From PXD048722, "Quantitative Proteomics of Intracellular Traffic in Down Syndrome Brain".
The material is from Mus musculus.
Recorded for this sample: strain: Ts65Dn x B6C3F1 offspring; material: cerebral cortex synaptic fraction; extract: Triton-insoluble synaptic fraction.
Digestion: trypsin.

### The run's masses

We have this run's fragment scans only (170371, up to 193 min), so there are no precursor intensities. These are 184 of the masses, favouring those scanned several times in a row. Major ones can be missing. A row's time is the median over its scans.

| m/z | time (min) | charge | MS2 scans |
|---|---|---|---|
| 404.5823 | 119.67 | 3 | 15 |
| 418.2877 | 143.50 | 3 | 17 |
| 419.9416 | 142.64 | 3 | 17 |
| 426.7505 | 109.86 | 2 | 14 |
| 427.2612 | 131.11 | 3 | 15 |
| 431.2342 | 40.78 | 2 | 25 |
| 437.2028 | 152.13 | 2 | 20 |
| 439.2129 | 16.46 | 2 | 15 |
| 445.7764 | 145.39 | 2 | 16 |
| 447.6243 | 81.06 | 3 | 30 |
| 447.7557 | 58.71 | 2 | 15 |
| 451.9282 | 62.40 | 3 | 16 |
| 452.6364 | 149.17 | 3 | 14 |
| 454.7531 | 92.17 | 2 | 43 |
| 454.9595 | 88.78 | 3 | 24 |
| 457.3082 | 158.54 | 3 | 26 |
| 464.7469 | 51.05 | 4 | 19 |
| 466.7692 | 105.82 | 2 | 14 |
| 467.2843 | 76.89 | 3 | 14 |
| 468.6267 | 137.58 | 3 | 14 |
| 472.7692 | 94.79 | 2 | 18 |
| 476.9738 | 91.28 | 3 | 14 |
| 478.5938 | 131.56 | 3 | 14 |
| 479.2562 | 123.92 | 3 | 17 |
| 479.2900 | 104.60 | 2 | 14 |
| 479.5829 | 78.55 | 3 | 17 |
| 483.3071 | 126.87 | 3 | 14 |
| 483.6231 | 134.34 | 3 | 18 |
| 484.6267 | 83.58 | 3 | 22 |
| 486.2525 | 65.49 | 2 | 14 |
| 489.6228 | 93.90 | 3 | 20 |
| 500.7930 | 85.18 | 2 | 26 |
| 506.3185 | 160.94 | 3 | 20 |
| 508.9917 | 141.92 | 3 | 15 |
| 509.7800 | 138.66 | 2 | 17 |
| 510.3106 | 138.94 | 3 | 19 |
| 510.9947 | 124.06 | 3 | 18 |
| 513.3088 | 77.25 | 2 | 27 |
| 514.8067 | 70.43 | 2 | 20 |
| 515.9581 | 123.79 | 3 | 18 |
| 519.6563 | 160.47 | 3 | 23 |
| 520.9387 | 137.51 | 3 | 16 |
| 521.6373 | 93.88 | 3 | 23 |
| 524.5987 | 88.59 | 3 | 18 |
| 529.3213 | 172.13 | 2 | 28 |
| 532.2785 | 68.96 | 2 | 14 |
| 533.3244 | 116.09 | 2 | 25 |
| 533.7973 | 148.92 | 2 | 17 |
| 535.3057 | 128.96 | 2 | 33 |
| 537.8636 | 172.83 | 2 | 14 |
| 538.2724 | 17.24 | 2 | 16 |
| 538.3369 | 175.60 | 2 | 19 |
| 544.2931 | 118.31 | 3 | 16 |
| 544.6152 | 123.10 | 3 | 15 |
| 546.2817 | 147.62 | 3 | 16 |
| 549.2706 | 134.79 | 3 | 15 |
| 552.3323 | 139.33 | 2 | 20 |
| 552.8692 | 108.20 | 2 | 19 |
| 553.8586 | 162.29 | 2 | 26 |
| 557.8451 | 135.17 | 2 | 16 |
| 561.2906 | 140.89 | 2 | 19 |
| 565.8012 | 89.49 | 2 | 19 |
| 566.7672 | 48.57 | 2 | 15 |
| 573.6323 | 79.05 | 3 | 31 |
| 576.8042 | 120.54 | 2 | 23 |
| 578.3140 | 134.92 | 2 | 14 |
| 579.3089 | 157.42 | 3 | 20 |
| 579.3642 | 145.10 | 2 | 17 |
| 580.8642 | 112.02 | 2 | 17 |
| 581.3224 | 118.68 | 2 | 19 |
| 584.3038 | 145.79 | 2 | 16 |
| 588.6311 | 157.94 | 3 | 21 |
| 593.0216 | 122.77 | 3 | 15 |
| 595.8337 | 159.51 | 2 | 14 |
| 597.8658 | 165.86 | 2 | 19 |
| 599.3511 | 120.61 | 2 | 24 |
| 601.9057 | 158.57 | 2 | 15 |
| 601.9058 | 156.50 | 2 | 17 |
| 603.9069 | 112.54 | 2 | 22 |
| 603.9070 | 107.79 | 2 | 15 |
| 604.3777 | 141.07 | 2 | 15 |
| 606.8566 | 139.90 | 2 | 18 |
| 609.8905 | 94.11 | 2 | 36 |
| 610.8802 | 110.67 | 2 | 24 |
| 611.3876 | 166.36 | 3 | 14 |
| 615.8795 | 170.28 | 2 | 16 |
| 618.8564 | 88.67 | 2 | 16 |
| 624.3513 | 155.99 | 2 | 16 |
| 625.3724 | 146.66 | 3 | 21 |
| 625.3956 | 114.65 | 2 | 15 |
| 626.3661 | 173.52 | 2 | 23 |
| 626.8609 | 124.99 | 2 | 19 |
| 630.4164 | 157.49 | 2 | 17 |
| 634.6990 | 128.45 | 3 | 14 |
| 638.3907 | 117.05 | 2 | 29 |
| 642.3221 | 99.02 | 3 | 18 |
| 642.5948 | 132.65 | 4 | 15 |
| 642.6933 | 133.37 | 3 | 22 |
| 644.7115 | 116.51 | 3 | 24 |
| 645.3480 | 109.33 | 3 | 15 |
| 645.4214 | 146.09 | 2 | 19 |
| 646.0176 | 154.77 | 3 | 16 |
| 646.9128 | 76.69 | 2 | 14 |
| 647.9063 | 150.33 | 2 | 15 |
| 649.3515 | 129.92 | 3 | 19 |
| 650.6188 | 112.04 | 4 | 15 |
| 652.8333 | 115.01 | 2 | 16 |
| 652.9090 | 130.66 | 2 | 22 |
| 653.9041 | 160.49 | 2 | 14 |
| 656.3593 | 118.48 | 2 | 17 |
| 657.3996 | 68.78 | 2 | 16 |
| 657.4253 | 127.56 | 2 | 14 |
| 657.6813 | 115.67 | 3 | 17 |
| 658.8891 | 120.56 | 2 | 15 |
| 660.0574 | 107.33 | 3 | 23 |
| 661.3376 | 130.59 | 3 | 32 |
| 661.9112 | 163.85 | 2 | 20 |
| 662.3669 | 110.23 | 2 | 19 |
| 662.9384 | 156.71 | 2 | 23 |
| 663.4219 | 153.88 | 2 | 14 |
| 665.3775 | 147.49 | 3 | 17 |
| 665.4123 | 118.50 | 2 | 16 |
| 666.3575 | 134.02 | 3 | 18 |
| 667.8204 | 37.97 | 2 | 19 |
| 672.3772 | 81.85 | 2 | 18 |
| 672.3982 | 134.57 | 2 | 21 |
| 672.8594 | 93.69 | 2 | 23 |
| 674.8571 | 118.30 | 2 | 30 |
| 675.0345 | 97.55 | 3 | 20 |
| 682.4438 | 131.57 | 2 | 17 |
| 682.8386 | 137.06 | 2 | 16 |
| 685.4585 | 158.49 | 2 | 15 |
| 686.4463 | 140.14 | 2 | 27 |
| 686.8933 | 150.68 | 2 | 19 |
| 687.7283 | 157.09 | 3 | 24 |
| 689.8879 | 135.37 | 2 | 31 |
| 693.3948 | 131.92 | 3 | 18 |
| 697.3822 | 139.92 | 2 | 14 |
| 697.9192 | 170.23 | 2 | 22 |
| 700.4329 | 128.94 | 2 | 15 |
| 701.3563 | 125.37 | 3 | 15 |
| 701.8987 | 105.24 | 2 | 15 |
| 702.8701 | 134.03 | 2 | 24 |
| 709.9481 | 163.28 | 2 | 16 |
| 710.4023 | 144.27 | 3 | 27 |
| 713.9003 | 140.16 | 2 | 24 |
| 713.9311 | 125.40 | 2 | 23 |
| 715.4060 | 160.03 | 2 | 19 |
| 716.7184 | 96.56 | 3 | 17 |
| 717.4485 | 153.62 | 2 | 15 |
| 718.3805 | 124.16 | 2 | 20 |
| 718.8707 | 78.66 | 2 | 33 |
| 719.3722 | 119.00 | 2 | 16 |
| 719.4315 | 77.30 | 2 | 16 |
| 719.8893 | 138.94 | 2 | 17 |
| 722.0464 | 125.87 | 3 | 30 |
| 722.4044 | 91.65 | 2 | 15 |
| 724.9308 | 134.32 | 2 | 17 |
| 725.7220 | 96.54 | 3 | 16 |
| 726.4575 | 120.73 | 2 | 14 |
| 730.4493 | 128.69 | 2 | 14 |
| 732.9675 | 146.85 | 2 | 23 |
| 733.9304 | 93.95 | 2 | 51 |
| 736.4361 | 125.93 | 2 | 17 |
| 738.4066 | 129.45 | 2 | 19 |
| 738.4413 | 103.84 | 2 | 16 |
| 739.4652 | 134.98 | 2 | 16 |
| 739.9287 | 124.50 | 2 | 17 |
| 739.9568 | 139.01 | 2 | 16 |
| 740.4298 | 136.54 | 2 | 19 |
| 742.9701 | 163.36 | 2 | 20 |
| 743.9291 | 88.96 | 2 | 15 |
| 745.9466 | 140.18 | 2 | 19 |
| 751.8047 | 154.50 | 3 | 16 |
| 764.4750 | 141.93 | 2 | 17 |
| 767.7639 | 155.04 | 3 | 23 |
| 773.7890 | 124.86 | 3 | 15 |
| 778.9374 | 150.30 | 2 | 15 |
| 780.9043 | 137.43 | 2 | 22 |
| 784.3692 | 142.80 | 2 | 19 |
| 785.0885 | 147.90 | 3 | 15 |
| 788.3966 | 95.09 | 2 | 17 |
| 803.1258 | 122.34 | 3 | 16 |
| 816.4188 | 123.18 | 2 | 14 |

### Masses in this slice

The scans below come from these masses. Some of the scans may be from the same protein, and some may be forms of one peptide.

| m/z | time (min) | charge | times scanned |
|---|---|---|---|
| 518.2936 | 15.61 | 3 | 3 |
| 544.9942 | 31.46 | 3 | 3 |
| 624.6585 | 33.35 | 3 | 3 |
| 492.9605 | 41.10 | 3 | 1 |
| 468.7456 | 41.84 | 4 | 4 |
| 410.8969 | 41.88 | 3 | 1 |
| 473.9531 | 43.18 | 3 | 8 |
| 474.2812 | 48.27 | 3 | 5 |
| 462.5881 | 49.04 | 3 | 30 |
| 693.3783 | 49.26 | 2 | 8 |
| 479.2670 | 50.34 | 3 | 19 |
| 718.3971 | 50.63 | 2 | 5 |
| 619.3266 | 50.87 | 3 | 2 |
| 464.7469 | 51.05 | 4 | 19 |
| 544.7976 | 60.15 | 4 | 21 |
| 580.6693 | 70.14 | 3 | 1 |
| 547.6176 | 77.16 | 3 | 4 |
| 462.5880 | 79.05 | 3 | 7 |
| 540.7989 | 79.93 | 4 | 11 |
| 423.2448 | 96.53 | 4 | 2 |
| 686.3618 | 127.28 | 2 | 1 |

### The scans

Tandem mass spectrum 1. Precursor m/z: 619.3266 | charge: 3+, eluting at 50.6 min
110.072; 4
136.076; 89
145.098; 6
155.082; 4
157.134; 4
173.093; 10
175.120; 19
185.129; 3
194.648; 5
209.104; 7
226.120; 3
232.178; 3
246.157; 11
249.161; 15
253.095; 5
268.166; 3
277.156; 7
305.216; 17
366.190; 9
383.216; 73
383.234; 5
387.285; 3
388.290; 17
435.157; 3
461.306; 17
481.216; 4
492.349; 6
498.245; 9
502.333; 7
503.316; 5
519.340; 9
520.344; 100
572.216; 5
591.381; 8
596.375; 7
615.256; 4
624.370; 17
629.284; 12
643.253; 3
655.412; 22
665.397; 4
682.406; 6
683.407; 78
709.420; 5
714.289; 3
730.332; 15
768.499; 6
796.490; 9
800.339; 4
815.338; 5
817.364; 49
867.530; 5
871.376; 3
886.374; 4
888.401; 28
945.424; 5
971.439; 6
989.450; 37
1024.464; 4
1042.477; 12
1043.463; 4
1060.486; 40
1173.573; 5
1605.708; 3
Fragment ions: 175.120 = y1+, 246.157 = y2+, 383.216 = y3+, 498.245 = y4+, 629.284 = y5+, 730.332 = y6+, 817.364 = y7+, 888.401 = y8+, 989.450 = y9+, 1060.486 = y10+, 1173.573 = y11+, 520.344 = b2+, 683.407 = b3+, 796.490 = b4+, 867.530 = b5+, 366.190 = y3-NH3+, 481.216 = y4-NH3+, 800.339 = y7-NH3+, 871.376 = y8-NH3+, 971.439 = y9-H2O+, 1042.477 = y10-H2O+, 1043.463 = y10-NH3+, 502.333 = b2-H2O+, 503.316 = b2-NH3+, 665.397 = b3-H2O+, 492.349 = a2+, 655.412 = a3+, 768.499 = a4+, 145.098 = internal AT-CO, 155.082 = internal AT-H2O, 157.134 = internal LA-CO, 173.093 = internal AT, 185.129 = internal LA, 209.104 = internal HA, 249.161 = internal YL-CO, 253.095 = internal DH, 277.156 = internal YL, 435.157 = internal STMD, 596.375 = internal K(tmtpro)Y, 110.072 = imm H, 136.076 = imm Y, 305.216 = intact tag
Best candidate: SK(tmtpro)YLATASTMDHAR
Confidence in the match: 99%
From: Myelin basic protein (Mbp, P04370)

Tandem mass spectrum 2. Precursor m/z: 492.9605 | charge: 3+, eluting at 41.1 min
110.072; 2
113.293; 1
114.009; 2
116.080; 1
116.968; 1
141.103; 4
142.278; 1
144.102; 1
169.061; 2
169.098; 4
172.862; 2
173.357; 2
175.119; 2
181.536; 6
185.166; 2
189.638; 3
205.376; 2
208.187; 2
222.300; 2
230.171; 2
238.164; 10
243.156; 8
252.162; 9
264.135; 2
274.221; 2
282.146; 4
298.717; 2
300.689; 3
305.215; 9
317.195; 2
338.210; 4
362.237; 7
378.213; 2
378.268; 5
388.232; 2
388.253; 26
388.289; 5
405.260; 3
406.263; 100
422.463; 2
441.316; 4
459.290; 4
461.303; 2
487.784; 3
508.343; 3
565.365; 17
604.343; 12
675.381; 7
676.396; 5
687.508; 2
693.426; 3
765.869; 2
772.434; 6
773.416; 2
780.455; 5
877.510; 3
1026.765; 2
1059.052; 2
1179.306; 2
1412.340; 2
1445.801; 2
Fragment ions: 508.343 = y2+, 565.365 = y3+, 693.426 = y4+, 780.455 = y5+, 877.510 = y6+, 487.784 = y7++, 406.263 = b1+, 676.396 = y4-NH3+, 378.268 = a1+, 264.135 = internal PPS-H2O, 282.146 = internal PPS, 305.215 = intact tag
Best candidate: (tmtpro)-TPPPSQGK(tmtpro)G
Confidence in the match: 99%
From: Myelin basic protein (Mbp, P04370)

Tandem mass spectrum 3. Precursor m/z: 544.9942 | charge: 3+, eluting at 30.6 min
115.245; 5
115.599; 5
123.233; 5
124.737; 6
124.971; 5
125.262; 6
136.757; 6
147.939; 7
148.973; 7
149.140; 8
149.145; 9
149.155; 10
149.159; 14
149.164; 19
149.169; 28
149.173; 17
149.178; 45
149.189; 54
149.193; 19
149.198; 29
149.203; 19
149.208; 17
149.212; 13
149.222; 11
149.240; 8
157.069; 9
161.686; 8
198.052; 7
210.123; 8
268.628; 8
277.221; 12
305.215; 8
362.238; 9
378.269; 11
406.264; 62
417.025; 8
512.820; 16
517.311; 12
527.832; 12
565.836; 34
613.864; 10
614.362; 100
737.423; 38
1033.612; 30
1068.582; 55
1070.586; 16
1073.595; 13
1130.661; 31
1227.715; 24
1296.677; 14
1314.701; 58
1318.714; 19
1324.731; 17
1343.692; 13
Fragment ions: 1033.612 = y7+, 517.311 = y7++, 1130.661 = y8+, 565.836 = y8++, 1227.715 = y9+, 614.362 = y9++, 406.264 = b1+, 378.269 = a1+, 305.215 = intact tag
Best candidate: (tmtpro)-TPPPSQGK(tmtpro)GR
Confidence in the match: 35%
Alternative assignments: none of these 65%
From: a variant or close relative of Myelin basic protein (Mbp, P04370), if the peptide is right

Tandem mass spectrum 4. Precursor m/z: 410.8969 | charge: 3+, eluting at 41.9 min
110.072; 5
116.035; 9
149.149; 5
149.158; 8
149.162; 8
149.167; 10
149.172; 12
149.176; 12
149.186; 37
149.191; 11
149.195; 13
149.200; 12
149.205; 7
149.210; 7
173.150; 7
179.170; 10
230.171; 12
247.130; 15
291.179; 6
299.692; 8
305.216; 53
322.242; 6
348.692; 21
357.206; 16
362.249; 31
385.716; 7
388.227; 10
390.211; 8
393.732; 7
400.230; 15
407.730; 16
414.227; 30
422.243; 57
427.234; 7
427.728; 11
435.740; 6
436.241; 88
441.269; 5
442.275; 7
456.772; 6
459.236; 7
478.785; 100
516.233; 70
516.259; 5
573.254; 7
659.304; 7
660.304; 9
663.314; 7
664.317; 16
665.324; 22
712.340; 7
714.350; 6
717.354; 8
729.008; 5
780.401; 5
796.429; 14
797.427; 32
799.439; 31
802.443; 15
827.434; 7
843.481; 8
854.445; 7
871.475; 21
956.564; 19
Fragment ions: 247.130 = y2+, 442.275 = b1+, 299.692 = b2++, 357.206 = b3++, 407.730 = b4++, 871.475 = b5+, 436.241 = b5++, 116.035 = y1-H2O+, 291.179 = b2-NH3++, 348.692 = b3-NH3++, 797.427 = b4-NH3+, 854.445 = b5-NH3+, 427.234 = b5-H2O++, 427.728 = b5-NH3++, 843.481 = a5+, 110.072 = imm H, 305.216 = intact tag
Best candidate: (tmtpro)-HRDTGILD
Confidence in the match: 98%
From: Myelin basic protein (Mbp, P04370)

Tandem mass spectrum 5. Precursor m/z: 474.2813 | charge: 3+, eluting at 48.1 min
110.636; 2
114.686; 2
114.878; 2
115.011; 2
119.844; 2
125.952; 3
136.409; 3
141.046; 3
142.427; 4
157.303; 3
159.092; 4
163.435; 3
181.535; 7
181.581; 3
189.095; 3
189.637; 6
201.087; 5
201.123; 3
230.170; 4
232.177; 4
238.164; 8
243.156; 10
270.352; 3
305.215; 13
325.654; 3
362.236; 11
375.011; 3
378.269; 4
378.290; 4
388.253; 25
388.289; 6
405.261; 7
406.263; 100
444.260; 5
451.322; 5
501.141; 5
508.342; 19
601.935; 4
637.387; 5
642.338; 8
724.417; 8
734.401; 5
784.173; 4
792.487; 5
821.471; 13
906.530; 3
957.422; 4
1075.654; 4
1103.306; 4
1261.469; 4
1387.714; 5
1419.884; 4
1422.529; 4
Against scan 2, this peptide measures about 56.04 Da lighter. Shared peaks include that scan's b1+. Moved by the same mass: that scan's y4+ to 637.387 (y3+ here), y5+ to 724.417 (y4+ here), y6+ to 821.471 (y5+ here).
Fragment ions: 451.322 = y1+, 508.342 = y2+, 637.387 = y3+, 724.417 = y4+, 821.471 = y5+, 406.263 = b1+, 378.269 = a1+, 305.215 = intact tag
Best candidate: (tmtpro)-TPPPSQ(deam)GK(tmtpro)
Confidence in the match: 99%
From: Myelin basic protein (Mbp, P04370)

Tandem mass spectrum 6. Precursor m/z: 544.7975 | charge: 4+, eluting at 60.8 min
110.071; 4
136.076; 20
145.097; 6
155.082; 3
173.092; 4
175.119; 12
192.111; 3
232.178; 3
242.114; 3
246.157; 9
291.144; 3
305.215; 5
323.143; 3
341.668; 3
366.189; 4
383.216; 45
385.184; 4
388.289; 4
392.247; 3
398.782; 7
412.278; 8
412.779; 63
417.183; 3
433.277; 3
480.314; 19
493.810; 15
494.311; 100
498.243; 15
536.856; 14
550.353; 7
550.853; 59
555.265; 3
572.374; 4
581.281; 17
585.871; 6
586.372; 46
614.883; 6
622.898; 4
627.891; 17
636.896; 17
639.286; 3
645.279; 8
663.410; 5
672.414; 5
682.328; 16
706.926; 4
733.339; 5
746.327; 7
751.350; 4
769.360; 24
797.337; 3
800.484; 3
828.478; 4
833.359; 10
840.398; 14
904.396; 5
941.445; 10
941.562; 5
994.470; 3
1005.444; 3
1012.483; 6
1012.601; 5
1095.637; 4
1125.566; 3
Relative to scan 1, this peptide measures about 320.20 Da heavier. Shared peaks include scan 1's y1+, y2+, y3+ and y4+.
Fragment ions: 175.119 = y1+, 246.157 = y2+, 383.216 = y3+, 192.111 = y3++, 498.243 = y4+, 645.279 = y5+, 323.143 = y5++, 746.327 = y6+, 833.359 = y7+, 417.183 = y7++, 904.396 = y8+, 1005.444 = y9+, 392.247 = b1+, 412.779 = b2++, 494.311 = b3++, 550.853 = b4++, 586.372 = b5++, 636.896 = b6++, 672.414 = b7++, 366.189 = y3-NH3+, 581.281 = y5-CH4SO+, 291.144 = y5-CH4SO++, 682.328 = y6-CH4SO+, 769.360 = y7-CH4SO+, 385.184 = y7-CH4SO++, 840.398 = y8-CH4SO+, 941.445 = y9-CH4SO+, 1012.483 = y10-CH4SO+, 1125.566 = y11-CH4SO+, 627.891 = b6-H2O++, 663.410 = b7-H2O++, 706.926 = b8-H2O++, 145.097 = internal AT-CO, 155.082 = internal AT-H2O, 173.092 = internal AT, 110.071 = imm H, 136.076 = imm Y, 305.215 = intact tag
Best candidate: (tmtpro)-SK(tmtpro)YLATASTM(ox)DHAR
Confidence in the match: 99%
From: Myelin basic protein (Mbp, P04370)

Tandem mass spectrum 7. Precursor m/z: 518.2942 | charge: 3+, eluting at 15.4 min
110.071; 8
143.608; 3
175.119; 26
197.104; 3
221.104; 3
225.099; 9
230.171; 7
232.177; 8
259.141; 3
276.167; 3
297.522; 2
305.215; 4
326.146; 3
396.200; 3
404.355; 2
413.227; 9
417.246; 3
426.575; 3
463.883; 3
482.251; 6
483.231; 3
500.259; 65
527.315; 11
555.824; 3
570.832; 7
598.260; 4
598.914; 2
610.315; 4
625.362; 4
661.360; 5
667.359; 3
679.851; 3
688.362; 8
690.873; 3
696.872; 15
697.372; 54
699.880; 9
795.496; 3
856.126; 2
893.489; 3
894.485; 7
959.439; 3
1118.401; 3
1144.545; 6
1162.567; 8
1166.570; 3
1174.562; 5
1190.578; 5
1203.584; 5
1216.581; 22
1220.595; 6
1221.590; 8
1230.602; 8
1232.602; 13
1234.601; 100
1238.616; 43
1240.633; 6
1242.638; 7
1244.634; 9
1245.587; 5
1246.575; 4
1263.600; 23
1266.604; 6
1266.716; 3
Fragment ions: 175.119 = y1+, 276.167 = y2+, 413.227 = y3+, 500.259 = y4+, 527.315 = b5++, 570.832 = b6++, 259.141 = y2-NH3+, 396.200 = y3-NH3+, 482.251 = y4-H2O+, 483.231 = y4-NH3+, 598.260 = y5-NH3+, 326.146 = internal SHT, 110.071 = imm H, 305.215 = intact tag
Best candidate: (tmtpro)-GSGK(tmtpro)DSHTR
Confidence in the match: 98%
From: Myelin basic protein (Mbp, P04370)

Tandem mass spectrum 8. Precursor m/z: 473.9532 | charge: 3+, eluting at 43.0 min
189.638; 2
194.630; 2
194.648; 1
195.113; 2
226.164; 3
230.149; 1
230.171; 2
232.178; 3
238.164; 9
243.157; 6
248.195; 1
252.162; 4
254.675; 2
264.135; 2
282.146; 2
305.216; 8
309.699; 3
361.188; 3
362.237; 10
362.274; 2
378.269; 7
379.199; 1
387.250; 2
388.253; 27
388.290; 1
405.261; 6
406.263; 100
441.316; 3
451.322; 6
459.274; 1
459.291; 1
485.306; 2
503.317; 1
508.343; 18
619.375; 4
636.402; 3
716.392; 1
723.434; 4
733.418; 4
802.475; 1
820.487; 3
Against scan 5, the neutral mass is about 0.98 Da lighter. Shared peaks include that scan's b1+, y1+ and y2+. Shifted by that mass: scan 5's y3+ to 636.402, y4+ to 723.434, y5+ to 820.487.
Fragment ions: 451.322 = y1+, 226.164 = y1++, 508.343 = y2+, 254.675 = y2++, 636.402 = y3+, 723.434 = y4+, 820.487 = y5+, 459.274 = y6++, 406.263 = b1+, 503.317 = b2+, 619.375 = y3-NH3+, 802.475 = y5-H2O+, 485.306 = b2-H2O+, 378.269 = a1+, 195.113 = internal PP, 264.135 = internal PPS-H2O, 282.146 = internal PPS, 379.199 = internal PPPS, 305.216 = intact tag
Best candidate: (tmtpro)-TPPPSQGK(tmtpro)
Confidence in the match: 99%
From: Myelin basic protein (Mbp, P04370)

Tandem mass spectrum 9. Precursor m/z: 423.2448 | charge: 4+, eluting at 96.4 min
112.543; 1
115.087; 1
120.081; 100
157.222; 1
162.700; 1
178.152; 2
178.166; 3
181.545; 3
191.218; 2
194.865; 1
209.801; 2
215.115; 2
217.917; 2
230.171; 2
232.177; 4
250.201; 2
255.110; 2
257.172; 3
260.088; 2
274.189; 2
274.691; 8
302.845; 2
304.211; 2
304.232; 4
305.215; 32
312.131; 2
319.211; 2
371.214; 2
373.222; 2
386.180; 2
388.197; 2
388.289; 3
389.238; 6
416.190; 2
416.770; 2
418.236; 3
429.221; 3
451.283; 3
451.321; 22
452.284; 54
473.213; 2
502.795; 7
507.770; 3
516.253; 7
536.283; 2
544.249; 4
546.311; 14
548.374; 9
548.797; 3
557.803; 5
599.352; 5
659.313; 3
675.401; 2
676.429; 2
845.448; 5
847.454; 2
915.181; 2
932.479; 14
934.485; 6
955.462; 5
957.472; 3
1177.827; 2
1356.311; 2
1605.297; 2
Fragment ions: 451.321 = y1+, 548.374 = y2+, 274.691 = y2++, 676.429 = y4+, 416.770 = y5++, 502.795 = y7++, 546.311 = y8++, 452.284 = b1+, 599.352 = b2+, 507.770 = b6++, 536.283 = b7++, 260.088 = internal SGD, 386.180 = internal GDRG, 416.190 = internal SGDR, 120.081 = imm F, 305.215 = intact tag
Best candidate: (tmtpro)-FFSGDRGAPK(tmtpro)
Confidence in the match: 99%
From: Myelin basic protein (Mbp, P04370)

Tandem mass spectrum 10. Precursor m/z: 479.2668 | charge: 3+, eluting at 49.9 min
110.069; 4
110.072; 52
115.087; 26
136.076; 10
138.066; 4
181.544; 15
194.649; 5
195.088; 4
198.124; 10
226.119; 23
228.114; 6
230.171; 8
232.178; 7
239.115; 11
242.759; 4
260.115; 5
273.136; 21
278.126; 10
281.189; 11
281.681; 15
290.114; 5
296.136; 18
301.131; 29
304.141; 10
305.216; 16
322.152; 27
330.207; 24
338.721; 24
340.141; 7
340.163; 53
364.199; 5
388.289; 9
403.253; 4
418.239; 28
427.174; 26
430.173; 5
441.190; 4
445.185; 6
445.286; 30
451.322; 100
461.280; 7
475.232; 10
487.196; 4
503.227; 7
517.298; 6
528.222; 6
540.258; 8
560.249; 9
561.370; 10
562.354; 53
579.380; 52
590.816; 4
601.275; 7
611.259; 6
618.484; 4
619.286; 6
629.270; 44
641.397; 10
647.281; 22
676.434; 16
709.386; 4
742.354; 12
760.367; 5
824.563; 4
Fragment ions: 451.322 = y1+, 579.380 = y2+, 676.434 = y3+, 338.721 = y3++, 340.163 = b3+, 503.227 = b4+, 560.249 = b5+, 647.281 = b6+, 760.367 = b7+, 561.370 = y2-H2O+, 562.354 = y2-NH3+, 281.681 = y2-NH3++, 330.207 = y3-NH3++, 322.152 = b3-H2O+, 629.270 = b6-H2O+, 742.354 = b7-H2O+, 475.232 = a4+, 619.286 = a6+, 198.124 = internal PQ-CO, 226.119 = internal PQ, 239.115 = internal TH, 273.136 = internal HY-CO, 301.131 = internal HY, 445.185 = internal HYGS, 110.072 = imm H, 136.076 = imm Y, 305.216 = intact tag
Best candidate: TTHYGSLPQK(tmtpro)
Confidence in the match: 99%
From: Myelin basic protein (Mbp, P04370)

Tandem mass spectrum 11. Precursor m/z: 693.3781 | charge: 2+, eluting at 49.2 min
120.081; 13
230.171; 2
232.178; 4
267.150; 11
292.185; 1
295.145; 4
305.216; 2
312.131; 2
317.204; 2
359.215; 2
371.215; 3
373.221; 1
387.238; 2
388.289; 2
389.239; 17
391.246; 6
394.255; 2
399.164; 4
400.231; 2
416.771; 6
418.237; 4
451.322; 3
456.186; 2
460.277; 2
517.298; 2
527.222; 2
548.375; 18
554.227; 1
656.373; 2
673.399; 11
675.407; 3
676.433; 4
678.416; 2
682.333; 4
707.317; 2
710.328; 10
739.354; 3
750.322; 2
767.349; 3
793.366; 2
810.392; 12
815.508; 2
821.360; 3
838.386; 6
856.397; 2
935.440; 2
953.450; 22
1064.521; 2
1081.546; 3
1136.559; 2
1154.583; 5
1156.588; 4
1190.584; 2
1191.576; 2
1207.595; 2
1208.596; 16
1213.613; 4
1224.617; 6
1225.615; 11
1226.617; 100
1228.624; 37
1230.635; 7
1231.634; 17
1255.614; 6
Against scan 9, the neutral mass is about 304.21 Da lighter. Shared peaks include scan 9's y1+, y2+, y4+ and y5++. Shifted by that mass: that scan's b2+ to 295.145.
Fragment ions: 451.322 = y1+, 548.375 = y2+, 676.433 = y4+, 416.771 = y5++, 295.145 = b2+, 554.227 = b5+, 710.328 = b6+, 767.349 = b7+, 838.386 = b8+, 935.440 = b9+, 815.508 = y5-NH3+, 750.322 = b7-NH3+, 821.360 = b8-NH3+, 267.150 = a2+, 682.333 = a6+, 739.354 = a7+, 810.392 = a8+, 120.081 = imm F, 305.216 = intact tag
Best candidate: FFSGDRGAPK(tmtpro)
Confidence in the match: 99%
From: Myelin basic protein (Mbp, P04370)

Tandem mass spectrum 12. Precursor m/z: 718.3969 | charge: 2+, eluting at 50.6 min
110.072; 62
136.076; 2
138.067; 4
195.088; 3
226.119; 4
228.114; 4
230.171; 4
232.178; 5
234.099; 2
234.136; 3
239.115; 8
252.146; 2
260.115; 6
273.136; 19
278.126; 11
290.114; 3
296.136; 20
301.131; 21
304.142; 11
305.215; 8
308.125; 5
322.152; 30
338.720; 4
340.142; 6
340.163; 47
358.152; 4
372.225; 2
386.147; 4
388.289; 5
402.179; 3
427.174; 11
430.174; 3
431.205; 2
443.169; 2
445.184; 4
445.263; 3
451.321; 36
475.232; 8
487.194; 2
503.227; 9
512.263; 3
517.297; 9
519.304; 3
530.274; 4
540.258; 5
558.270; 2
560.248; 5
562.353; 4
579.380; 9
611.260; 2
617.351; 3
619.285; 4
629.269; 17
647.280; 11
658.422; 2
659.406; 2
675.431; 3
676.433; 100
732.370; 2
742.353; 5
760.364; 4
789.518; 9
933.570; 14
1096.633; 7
Same neutral mass as scan 10, at another charge. Shared peaks include that scan's b3+, b4+, b5+, b6+, b7+, y1+, y2+ and y3+.
Fragment ions: 451.321 = y1+, 579.380 = y2+, 676.433 = y3+, 789.518 = y4+, 933.570 = y6+, 1096.633 = y7+, 617.351 = y8++, 340.163 = b3+, 503.227 = b4+, 560.248 = b5+, 647.280 = b6+, 760.364 = b7+, 562.353 = y2-NH3+, 658.422 = y3-H2O+, 659.406 = y3-NH3+, 322.152 = b3-H2O+, 629.269 = b6-H2O+, 742.353 = b7-H2O+, 475.232 = a4+, 619.285 = a6+, 732.370 = a7+, 226.119 = internal PQ, 239.115 = internal TH, 273.136 = internal HY-CO, 290.114 = internal YGS-H2O, 301.131 = internal HY, 308.125 = internal YGS, 358.152 = internal HYG, 402.179 = internal THY, 445.184 = internal HYGS, 110.072 = imm H, 136.076 = imm Y, 305.215 = intact tag
Best candidate: TTHYGSLPQK(tmtpro)
Confidence in the match: 99%
From: Myelin basic protein (Mbp, P04370)

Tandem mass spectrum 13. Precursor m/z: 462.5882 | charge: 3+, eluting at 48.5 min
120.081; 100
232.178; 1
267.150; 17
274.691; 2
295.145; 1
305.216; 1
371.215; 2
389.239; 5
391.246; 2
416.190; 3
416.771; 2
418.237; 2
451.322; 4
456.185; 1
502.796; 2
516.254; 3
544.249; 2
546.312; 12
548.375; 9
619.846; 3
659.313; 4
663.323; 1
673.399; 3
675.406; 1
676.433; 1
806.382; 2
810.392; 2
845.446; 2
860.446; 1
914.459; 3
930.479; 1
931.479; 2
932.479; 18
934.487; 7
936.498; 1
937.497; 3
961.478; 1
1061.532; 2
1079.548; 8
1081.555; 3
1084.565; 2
Same neutral mass as scan 11, at another charge. Recurring here: that scan's b2+, y1+, y2+, y4+ and y5++.
Fragment ions: 451.322 = y1+, 548.375 = y2+, 274.691 = y2++, 676.433 = y4+, 416.771 = y5++, 502.796 = y7++, 546.312 = y8++, 619.846 = y9++, 295.145 = b2+, 267.150 = a2+, 416.190 = internal SGDR, 120.081 = imm F, 305.216 = intact tag
Best candidate: FFSGDRGAPK(tmtpro)
Confidence in the match: 99%
From: Myelin basic protein (Mbp, P04370)

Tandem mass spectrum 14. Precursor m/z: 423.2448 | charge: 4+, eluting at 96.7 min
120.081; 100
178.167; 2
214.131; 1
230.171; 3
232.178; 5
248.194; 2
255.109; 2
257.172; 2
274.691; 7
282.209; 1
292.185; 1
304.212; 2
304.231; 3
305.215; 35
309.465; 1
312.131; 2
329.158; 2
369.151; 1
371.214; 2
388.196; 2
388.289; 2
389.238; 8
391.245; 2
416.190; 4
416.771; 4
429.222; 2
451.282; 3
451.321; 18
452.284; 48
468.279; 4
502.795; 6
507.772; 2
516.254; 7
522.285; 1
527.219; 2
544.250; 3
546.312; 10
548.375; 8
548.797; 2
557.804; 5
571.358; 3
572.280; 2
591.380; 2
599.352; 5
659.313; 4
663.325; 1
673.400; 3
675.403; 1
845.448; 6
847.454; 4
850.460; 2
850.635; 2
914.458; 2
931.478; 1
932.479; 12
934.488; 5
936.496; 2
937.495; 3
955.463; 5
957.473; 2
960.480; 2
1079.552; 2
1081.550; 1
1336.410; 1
The same precursor as scan 9 and at about the same time. The peaks in common include scan 9's b2+, b6++, y1+, y2+, y2++, y5++, y7++ and y8++.
Fragment ions: 451.321 = y1+, 548.375 = y2+, 274.691 = y2++, 416.771 = y5++, 502.795 = y7++, 546.312 = y8++, 452.284 = b1+, 599.352 = b2+, 507.772 = b6++, 571.358 = a2+, 214.131 = internal RG, 329.158 = internal GDR, 416.190 = internal SGDR, 120.081 = imm F, 305.215 = intact tag
Best candidate: (tmtpro)-FFSGDRGAPK(tmtpro)
Confidence in the match: 99%
From: Myelin basic protein (Mbp, P04370)

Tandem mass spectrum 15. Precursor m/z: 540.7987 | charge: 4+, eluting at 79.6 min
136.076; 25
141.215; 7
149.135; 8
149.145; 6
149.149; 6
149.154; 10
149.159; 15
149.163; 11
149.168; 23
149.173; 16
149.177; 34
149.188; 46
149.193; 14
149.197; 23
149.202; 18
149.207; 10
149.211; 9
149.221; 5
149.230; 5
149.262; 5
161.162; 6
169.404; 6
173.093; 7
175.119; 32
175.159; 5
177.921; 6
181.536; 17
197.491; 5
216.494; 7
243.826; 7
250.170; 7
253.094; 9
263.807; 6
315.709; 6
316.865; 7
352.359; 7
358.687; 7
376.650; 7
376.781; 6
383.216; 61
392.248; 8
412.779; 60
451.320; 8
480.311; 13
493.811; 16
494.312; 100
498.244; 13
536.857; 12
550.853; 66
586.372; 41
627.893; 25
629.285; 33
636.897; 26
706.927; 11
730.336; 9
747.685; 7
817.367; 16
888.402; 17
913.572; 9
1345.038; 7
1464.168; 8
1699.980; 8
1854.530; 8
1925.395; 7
Against scan 1, the neutral mass is about 304.21 Da heavier. Shared peaks include scan 1's y1+, y3+, y4+, y5+, y6+, y7+ and y8+.
Fragment ions: 175.119 = y1+, 383.216 = y3+, 498.244 = y4+, 629.285 = y5+, 730.336 = y6+, 817.367 = y7+, 888.402 = y8+, 392.248 = b1+, 412.779 = b2++, 494.312 = b3++, 550.853 = b4++, 586.372 = b5++, 636.897 = b6++, 627.893 = b6-H2O++, 706.927 = b8-H2O++, 173.093 = internal AT, 253.094 = internal DH, 136.076 = imm Y
Best candidate: (tmtpro)-SK(tmtpro)YLATASTMDHAR
Confidence in the match: 99%
From: Myelin basic protein (Mbp, P04370)

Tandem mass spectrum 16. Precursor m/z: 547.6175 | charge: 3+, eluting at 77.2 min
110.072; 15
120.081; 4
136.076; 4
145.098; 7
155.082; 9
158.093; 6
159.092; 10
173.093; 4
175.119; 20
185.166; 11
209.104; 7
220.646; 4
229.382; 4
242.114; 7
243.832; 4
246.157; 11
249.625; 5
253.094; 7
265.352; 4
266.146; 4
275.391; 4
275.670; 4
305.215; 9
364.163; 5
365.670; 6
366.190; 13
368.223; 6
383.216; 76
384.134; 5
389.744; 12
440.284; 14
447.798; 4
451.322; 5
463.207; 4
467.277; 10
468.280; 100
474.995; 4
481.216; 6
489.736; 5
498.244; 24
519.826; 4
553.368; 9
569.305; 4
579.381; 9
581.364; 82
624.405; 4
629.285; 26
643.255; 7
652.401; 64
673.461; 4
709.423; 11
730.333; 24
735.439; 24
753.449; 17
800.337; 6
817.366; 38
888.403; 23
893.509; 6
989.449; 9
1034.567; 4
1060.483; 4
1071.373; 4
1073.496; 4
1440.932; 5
Relative to scan 1, this peptide measures about 215.13 Da lighter. The peaks in common include scan 1's y3+, y4+, y5+, y6+, y7+, y8+, y9+ and y10+. Shifted by that mass: scan 1's b3+ to 468.280 (b1+ here), b4+ to 581.364 (b2+ here), b5+ to 652.401 (b3+ here).
Fragment ions: 175.119 = y1+, 246.157 = y2+, 383.216 = y3+, 498.244 = y4+, 249.625 = y4++, 629.285 = y5+, 730.333 = y6+, 365.670 = y6++, 817.366 = y7+, 888.403 = y8+, 989.449 = y9+, 1060.483 = y10+, 468.280 = b1+, 581.364 = b2+, 652.401 = b3+, 753.449 = b4+, 158.093 = y1-NH3+, 366.190 = y3-NH3+, 481.216 = y4-NH3+, 800.337 = y7-NH3+, 735.439 = b4-H2O+, 893.509 = b6-H2O+, 440.284 = a1+, 553.368 = a2+, 624.405 = a3+, 145.098 = internal AT-CO, 155.082 = internal AT-H2O, 173.093 = internal AT, 209.104 = internal HA, 253.094 = internal DH, 384.134 = internal MDH, 110.072 = imm H, 136.076 = imm Y, 305.215 = intact tag
Best candidate: (tmtpro)-YLATASTMDHAR
Confidence in the match: 99%
From: Myelin basic protein (Mbp, P04370)

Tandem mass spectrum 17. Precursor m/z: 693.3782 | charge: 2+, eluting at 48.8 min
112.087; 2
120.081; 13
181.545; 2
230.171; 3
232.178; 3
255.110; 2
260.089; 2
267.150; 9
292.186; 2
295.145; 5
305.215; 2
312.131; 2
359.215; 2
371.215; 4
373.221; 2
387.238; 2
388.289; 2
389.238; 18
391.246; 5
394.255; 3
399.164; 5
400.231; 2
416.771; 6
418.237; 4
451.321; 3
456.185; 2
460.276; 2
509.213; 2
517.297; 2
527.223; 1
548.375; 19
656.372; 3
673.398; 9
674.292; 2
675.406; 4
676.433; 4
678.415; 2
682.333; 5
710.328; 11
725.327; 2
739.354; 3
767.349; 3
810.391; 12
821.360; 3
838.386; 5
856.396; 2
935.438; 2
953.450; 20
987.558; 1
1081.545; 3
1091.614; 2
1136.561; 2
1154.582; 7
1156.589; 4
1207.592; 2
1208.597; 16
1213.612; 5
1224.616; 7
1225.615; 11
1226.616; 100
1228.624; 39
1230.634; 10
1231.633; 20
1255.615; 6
Same precursor as scan 11 and at about the same time. The peaks in common include that scan's b6+, b7+, b8+, b9+, y1+, y2+, y4+ and y5++.
Fragment ions: 451.321 = y1+, 548.375 = y2+, 676.433 = y4+, 416.771 = y5++, 1091.614 = y8+, 295.145 = b2+, 710.328 = b6+, 767.349 = b7+, 838.386 = b8+, 935.438 = b9+, 987.558 = y7-NH3+, 821.360 = b8-NH3+, 267.150 = a2+, 682.333 = a6+, 739.354 = a7+, 810.391 = a8+, 112.087 = imm R-NH3, 120.081 = imm F, 305.215 = intact tag
Best candidate: FFSGDRGAPK(tmtpro)
Confidence in the match: 99%
From: Myelin basic protein (Mbp, P04370)

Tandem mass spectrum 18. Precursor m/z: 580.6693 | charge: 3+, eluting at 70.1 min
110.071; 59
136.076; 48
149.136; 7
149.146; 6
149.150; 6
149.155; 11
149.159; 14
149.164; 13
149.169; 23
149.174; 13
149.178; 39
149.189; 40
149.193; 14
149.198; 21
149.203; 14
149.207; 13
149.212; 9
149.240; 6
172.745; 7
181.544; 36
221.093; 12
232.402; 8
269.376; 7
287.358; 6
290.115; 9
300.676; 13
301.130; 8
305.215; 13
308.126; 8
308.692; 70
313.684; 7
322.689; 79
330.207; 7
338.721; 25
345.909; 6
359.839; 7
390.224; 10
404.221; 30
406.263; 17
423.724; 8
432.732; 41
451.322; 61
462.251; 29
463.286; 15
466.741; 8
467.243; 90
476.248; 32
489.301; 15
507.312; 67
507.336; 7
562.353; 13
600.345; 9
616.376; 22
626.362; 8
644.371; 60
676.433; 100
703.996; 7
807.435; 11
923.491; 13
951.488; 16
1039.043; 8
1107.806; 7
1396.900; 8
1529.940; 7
Relative to scan 12, the neutral mass is about 304.21 Da heavier. Shared peaks include scan 12's y1+ and y3+. Shifted by that mass: that scan's b3+ to 644.371, b4+ to 807.435, b6+ to 951.488.
Fragment ions: 451.322 = y1+, 676.433 = y3+, 338.721 = y3++, 406.263 = b1+, 507.312 = b2+, 644.371 = b3+, 322.689 = b3++, 807.435 = b4+, 404.221 = b4++, 432.732 = b5++, 951.488 = b6+, 476.248 = b6++, 562.353 = y2-NH3+, 330.207 = y3-NH3++, 489.301 = b2-H2O+, 626.362 = b3-H2O+, 313.684 = b3-H2O++, 423.724 = b5-H2O++, 467.243 = b6-H2O++, 616.376 = a3+, 923.491 = a6+, 221.093 = internal YG, 290.115 = internal YGS-H2O, 301.130 = internal HY, 308.126 = internal YGS, 110.071 = imm H, 136.076 = imm Y, 305.215 = intact tag
Best candidate: (tmtpro)-TTHYGSLPQK(tmtpro)
Confidence in the match: 99%
From: Myelin basic protein (Mbp, P04370)

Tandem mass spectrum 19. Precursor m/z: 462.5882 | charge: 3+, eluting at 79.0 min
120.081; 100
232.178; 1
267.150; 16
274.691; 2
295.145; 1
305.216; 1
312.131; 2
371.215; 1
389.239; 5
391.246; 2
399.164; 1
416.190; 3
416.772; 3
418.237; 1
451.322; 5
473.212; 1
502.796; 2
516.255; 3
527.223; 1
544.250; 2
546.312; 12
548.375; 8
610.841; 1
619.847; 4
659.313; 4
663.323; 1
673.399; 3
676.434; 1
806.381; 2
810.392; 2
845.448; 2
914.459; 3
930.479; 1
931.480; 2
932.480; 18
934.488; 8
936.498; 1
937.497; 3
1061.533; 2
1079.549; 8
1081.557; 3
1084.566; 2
Same precursor as scan 13, but 30 min later. Shared peaks include scan 13's y1+, y2+, y2++, y4+, y5++, y7++, y8++ and y9++.
Fragment ions: 451.322 = y1+, 548.375 = y2+, 274.691 = y2++, 676.434 = y4+, 416.772 = y5++, 502.796 = y7++, 546.312 = y8++, 619.847 = y9++, 295.145 = b2+, 610.841 = y9-H2O++, 267.150 = a2+, 416.190 = internal SGDR, 120.081 = imm F, 305.216 = intact tag
Best candidate: FFSGDRGAPK(tmtpro)
Confidence in the match: 99%
From: Myelin basic protein (Mbp, P04370)

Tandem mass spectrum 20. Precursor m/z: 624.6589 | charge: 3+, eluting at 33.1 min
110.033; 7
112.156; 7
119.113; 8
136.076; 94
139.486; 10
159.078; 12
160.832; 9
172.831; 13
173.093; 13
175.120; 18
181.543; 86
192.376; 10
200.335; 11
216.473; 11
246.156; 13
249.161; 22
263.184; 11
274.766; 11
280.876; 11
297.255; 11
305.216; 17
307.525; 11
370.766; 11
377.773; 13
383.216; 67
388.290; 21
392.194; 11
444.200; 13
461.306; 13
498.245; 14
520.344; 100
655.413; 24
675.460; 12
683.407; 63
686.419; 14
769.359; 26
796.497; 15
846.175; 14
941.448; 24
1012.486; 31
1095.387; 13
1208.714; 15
Relative to scan 6, the neutral mass is about 304.21 Da lighter. The peaks in common include that scan's y1+, y2+, y3+ and y4+.
Fragment ions: 175.120 = y1+, 246.156 = y2+, 383.216 = y3+, 498.245 = y4+, 520.344 = b2+, 683.407 = b3+, 796.497 = b4+, 769.359 = y7-CH4SO+, 941.448 = y9-CH4SO+, 1012.486 = y10-CH4SO+, 655.413 = a3+, 159.078 = internal AS, 173.093 = internal AT, 136.076 = imm Y, 305.216 = intact tag
Best candidate: SK(tmtpro)YLATASTM(ox)DHAR
Confidence in the match: 99%
From: Myelin basic protein (Mbp, P04370)

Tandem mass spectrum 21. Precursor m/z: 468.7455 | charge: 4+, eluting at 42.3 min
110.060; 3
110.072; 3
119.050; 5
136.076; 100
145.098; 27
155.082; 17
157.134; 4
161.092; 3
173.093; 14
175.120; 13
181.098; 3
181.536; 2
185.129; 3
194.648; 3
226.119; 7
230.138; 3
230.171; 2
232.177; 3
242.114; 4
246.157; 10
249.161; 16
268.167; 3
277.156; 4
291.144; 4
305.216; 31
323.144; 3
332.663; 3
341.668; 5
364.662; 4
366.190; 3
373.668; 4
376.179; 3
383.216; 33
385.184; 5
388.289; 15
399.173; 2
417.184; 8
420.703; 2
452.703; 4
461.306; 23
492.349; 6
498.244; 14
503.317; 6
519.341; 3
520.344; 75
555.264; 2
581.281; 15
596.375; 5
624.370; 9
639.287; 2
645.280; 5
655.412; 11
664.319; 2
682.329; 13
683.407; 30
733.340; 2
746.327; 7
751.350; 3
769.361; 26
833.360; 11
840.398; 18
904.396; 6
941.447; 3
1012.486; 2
Same neutral mass as scan 20, in a different charge state, but 9 min later. Shared peaks include scan 20's b2+, b3+, y1+, y2+, y3+ and y4+.
Fragment ions: 175.120 = y1+, 246.157 = y2+, 383.216 = y3+, 498.244 = y4+, 645.280 = y5+, 323.144 = y5++, 746.327 = y6+, 373.668 = y6++, 833.360 = y7+, 417.184 = y7++, 904.396 = y8+, 452.703 = y8++, 520.344 = b2+, 683.407 = b3+, 366.190 = y3-NH3+, 581.281 = y5-CH4SO+, 291.144 = y5-CH4SO++, 682.329 = y6-CH4SO+, 341.668 = y6-CH4SO++, 364.662 = y6-H2O++, 769.361 = y7-CH4SO+, 385.184 = y7-CH4SO++, 840.398 = y8-CH4SO+, 420.703 = y8-CH4SO++, 941.447 = y9-CH4SO+, 1012.486 = y10-CH4SO+, 503.317 = b2-NH3+, 492.349 = a2+, 655.412 = a3+, 145.098 = internal AT-CO, 155.082 = internal AT-H2O, 157.134 = internal LA-CO, 173.093 = internal AT, 185.129 = internal LA, 249.161 = internal YL-CO, 277.156 = internal YL, 596.375 = internal K(tmtpro)Y, 110.072 = imm H, 136.076 = imm Y, 305.216 = intact tag
Best candidate: SK(tmtpro)YLATASTM(ox)DHAR
Confidence in the match: 99%
From: Myelin basic protein (Mbp, P04370)

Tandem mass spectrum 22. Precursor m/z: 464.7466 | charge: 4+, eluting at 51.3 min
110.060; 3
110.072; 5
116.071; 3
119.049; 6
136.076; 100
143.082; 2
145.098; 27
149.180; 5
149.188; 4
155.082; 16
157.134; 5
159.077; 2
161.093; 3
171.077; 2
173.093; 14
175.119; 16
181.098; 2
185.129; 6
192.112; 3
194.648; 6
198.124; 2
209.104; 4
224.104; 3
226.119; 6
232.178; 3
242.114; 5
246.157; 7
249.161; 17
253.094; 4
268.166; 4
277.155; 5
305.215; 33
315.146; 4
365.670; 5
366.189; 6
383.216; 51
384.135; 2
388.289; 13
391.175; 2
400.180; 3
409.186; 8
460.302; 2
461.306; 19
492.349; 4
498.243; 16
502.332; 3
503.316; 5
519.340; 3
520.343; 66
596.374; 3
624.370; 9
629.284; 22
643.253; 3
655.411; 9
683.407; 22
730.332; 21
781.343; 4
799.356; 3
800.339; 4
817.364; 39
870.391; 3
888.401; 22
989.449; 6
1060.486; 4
The same neutral mass as scan 1, in a different charge state. Shared peaks include that scan's y3+, y4+, y5+, y6+, y7+, y8+, y9+ and y10+.
Fragment ions: 175.119 = y1+, 246.157 = y2+, 383.216 = y3+, 192.112 = y3++, 498.243 = y4+, 629.284 = y5+, 315.146 = y5++, 730.332 = y6+, 365.670 = y6++, 817.364 = y7+, 409.186 = y7++, 888.401 = y8+, 989.449 = y9+, 1060.486 = y10+, 520.343 = b2+, 683.407 = b3+, 366.189 = y3-NH3+, 799.356 = y7-H2O+, 800.339 = y7-NH3+, 400.180 = y7-H2O++, 870.391 = y8-H2O+, 502.332 = b2-H2O+, 503.316 = b2-NH3+, 492.349 = a2+, 655.411 = a3+, 145.098 = internal AT-CO, 155.082 = internal AT-H2O, 157.134 = internal LA-CO, 159.077 = internal AS, 173.093 = internal AT, 185.129 = internal LA, 209.104 = internal HA, 249.161 = internal YL-CO, 253.094 = internal DH, 277.155 = internal YL, 384.135 = internal MDH, 596.374 = internal K(tmtpro)Y, 110.072 = imm H, 136.076 = imm Y, 305.215 = intact tag
Best candidate: SK(tmtpro)YLATASTMDHAR
Confidence in the match: 99%
From: Myelin basic protein (Mbp, P04370)

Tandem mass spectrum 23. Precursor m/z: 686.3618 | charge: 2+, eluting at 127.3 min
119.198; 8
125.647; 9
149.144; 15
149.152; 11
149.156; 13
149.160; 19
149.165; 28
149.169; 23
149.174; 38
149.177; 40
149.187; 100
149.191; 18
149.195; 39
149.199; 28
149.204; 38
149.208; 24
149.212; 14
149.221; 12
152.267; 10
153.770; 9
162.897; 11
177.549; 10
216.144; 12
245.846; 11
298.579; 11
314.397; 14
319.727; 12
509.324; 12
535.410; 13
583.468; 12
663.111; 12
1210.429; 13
Fragment ions: -
Best candidate: unassigned

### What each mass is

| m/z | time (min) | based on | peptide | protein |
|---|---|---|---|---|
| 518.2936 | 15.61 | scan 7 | (tmtpro)-GSGK(tmtpro)DSHTR | Mbp |
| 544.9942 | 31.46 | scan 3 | (tmtpro)-TPPPSQGK(tmtpro)GR (only a guess) | a variant or close relative of Mbp, if the peptide is right |
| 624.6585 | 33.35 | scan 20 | SK(tmtpro)YLATASTM(ox)DHAR | Mbp |
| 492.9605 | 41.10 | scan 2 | (tmtpro)-TPPPSQGK(tmtpro)G | Mbp |
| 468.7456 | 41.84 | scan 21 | SK(tmtpro)YLATASTM(ox)DHAR | Mbp |
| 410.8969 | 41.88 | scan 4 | (tmtpro)-HRDTGILD | Mbp |
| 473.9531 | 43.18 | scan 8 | (tmtpro)-TPPPSQGK(tmtpro) | Mbp |
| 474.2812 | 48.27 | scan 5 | (tmtpro)-TPPPSQ(deam)GK(tmtpro) | Mbp |
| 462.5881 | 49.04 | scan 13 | FFSGDRGAPK(tmtpro) | Mbp |
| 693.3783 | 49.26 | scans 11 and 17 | FFSGDRGAPK(tmtpro) | Mbp |
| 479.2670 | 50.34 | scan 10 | TTHYGSLPQK(tmtpro) | Mbp |
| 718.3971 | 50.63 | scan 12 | TTHYGSLPQK(tmtpro) | Mbp |
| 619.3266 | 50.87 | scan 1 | SK(tmtpro)YLATASTMDHAR | Mbp |
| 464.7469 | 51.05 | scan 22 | SK(tmtpro)YLATASTMDHAR | Mbp |
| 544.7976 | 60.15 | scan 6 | (tmtpro)-SK(tmtpro)YLATASTM(ox)DHAR | Mbp |
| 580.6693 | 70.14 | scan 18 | (tmtpro)-TTHYGSLPQK(tmtpro) | Mbp |
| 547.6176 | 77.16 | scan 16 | (tmtpro)-YLATASTMDHAR | Mbp |
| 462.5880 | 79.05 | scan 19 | FFSGDRGAPK(tmtpro) | Mbp |
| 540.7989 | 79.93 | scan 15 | (tmtpro)-SK(tmtpro)YLATASTMDHAR | Mbp |
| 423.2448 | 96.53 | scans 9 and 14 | (tmtpro)-FFSGDRGAPK(tmtpro) | Mbp |
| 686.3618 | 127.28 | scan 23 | unknown | - |

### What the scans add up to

- Scans 1, 2, 4, 5, 6, 7, 8, 9, 10, 11, 12, 13, 14, 15, 16, 17, 18, 19, 20, 21 and 22: 8 peptides of Myelin basic protein (Mbp, P04370). These scans cover residues 144-157, 164-171, 176-185, 187-205 and 229-237 of its 250 residues. Scan 3 may belong here too.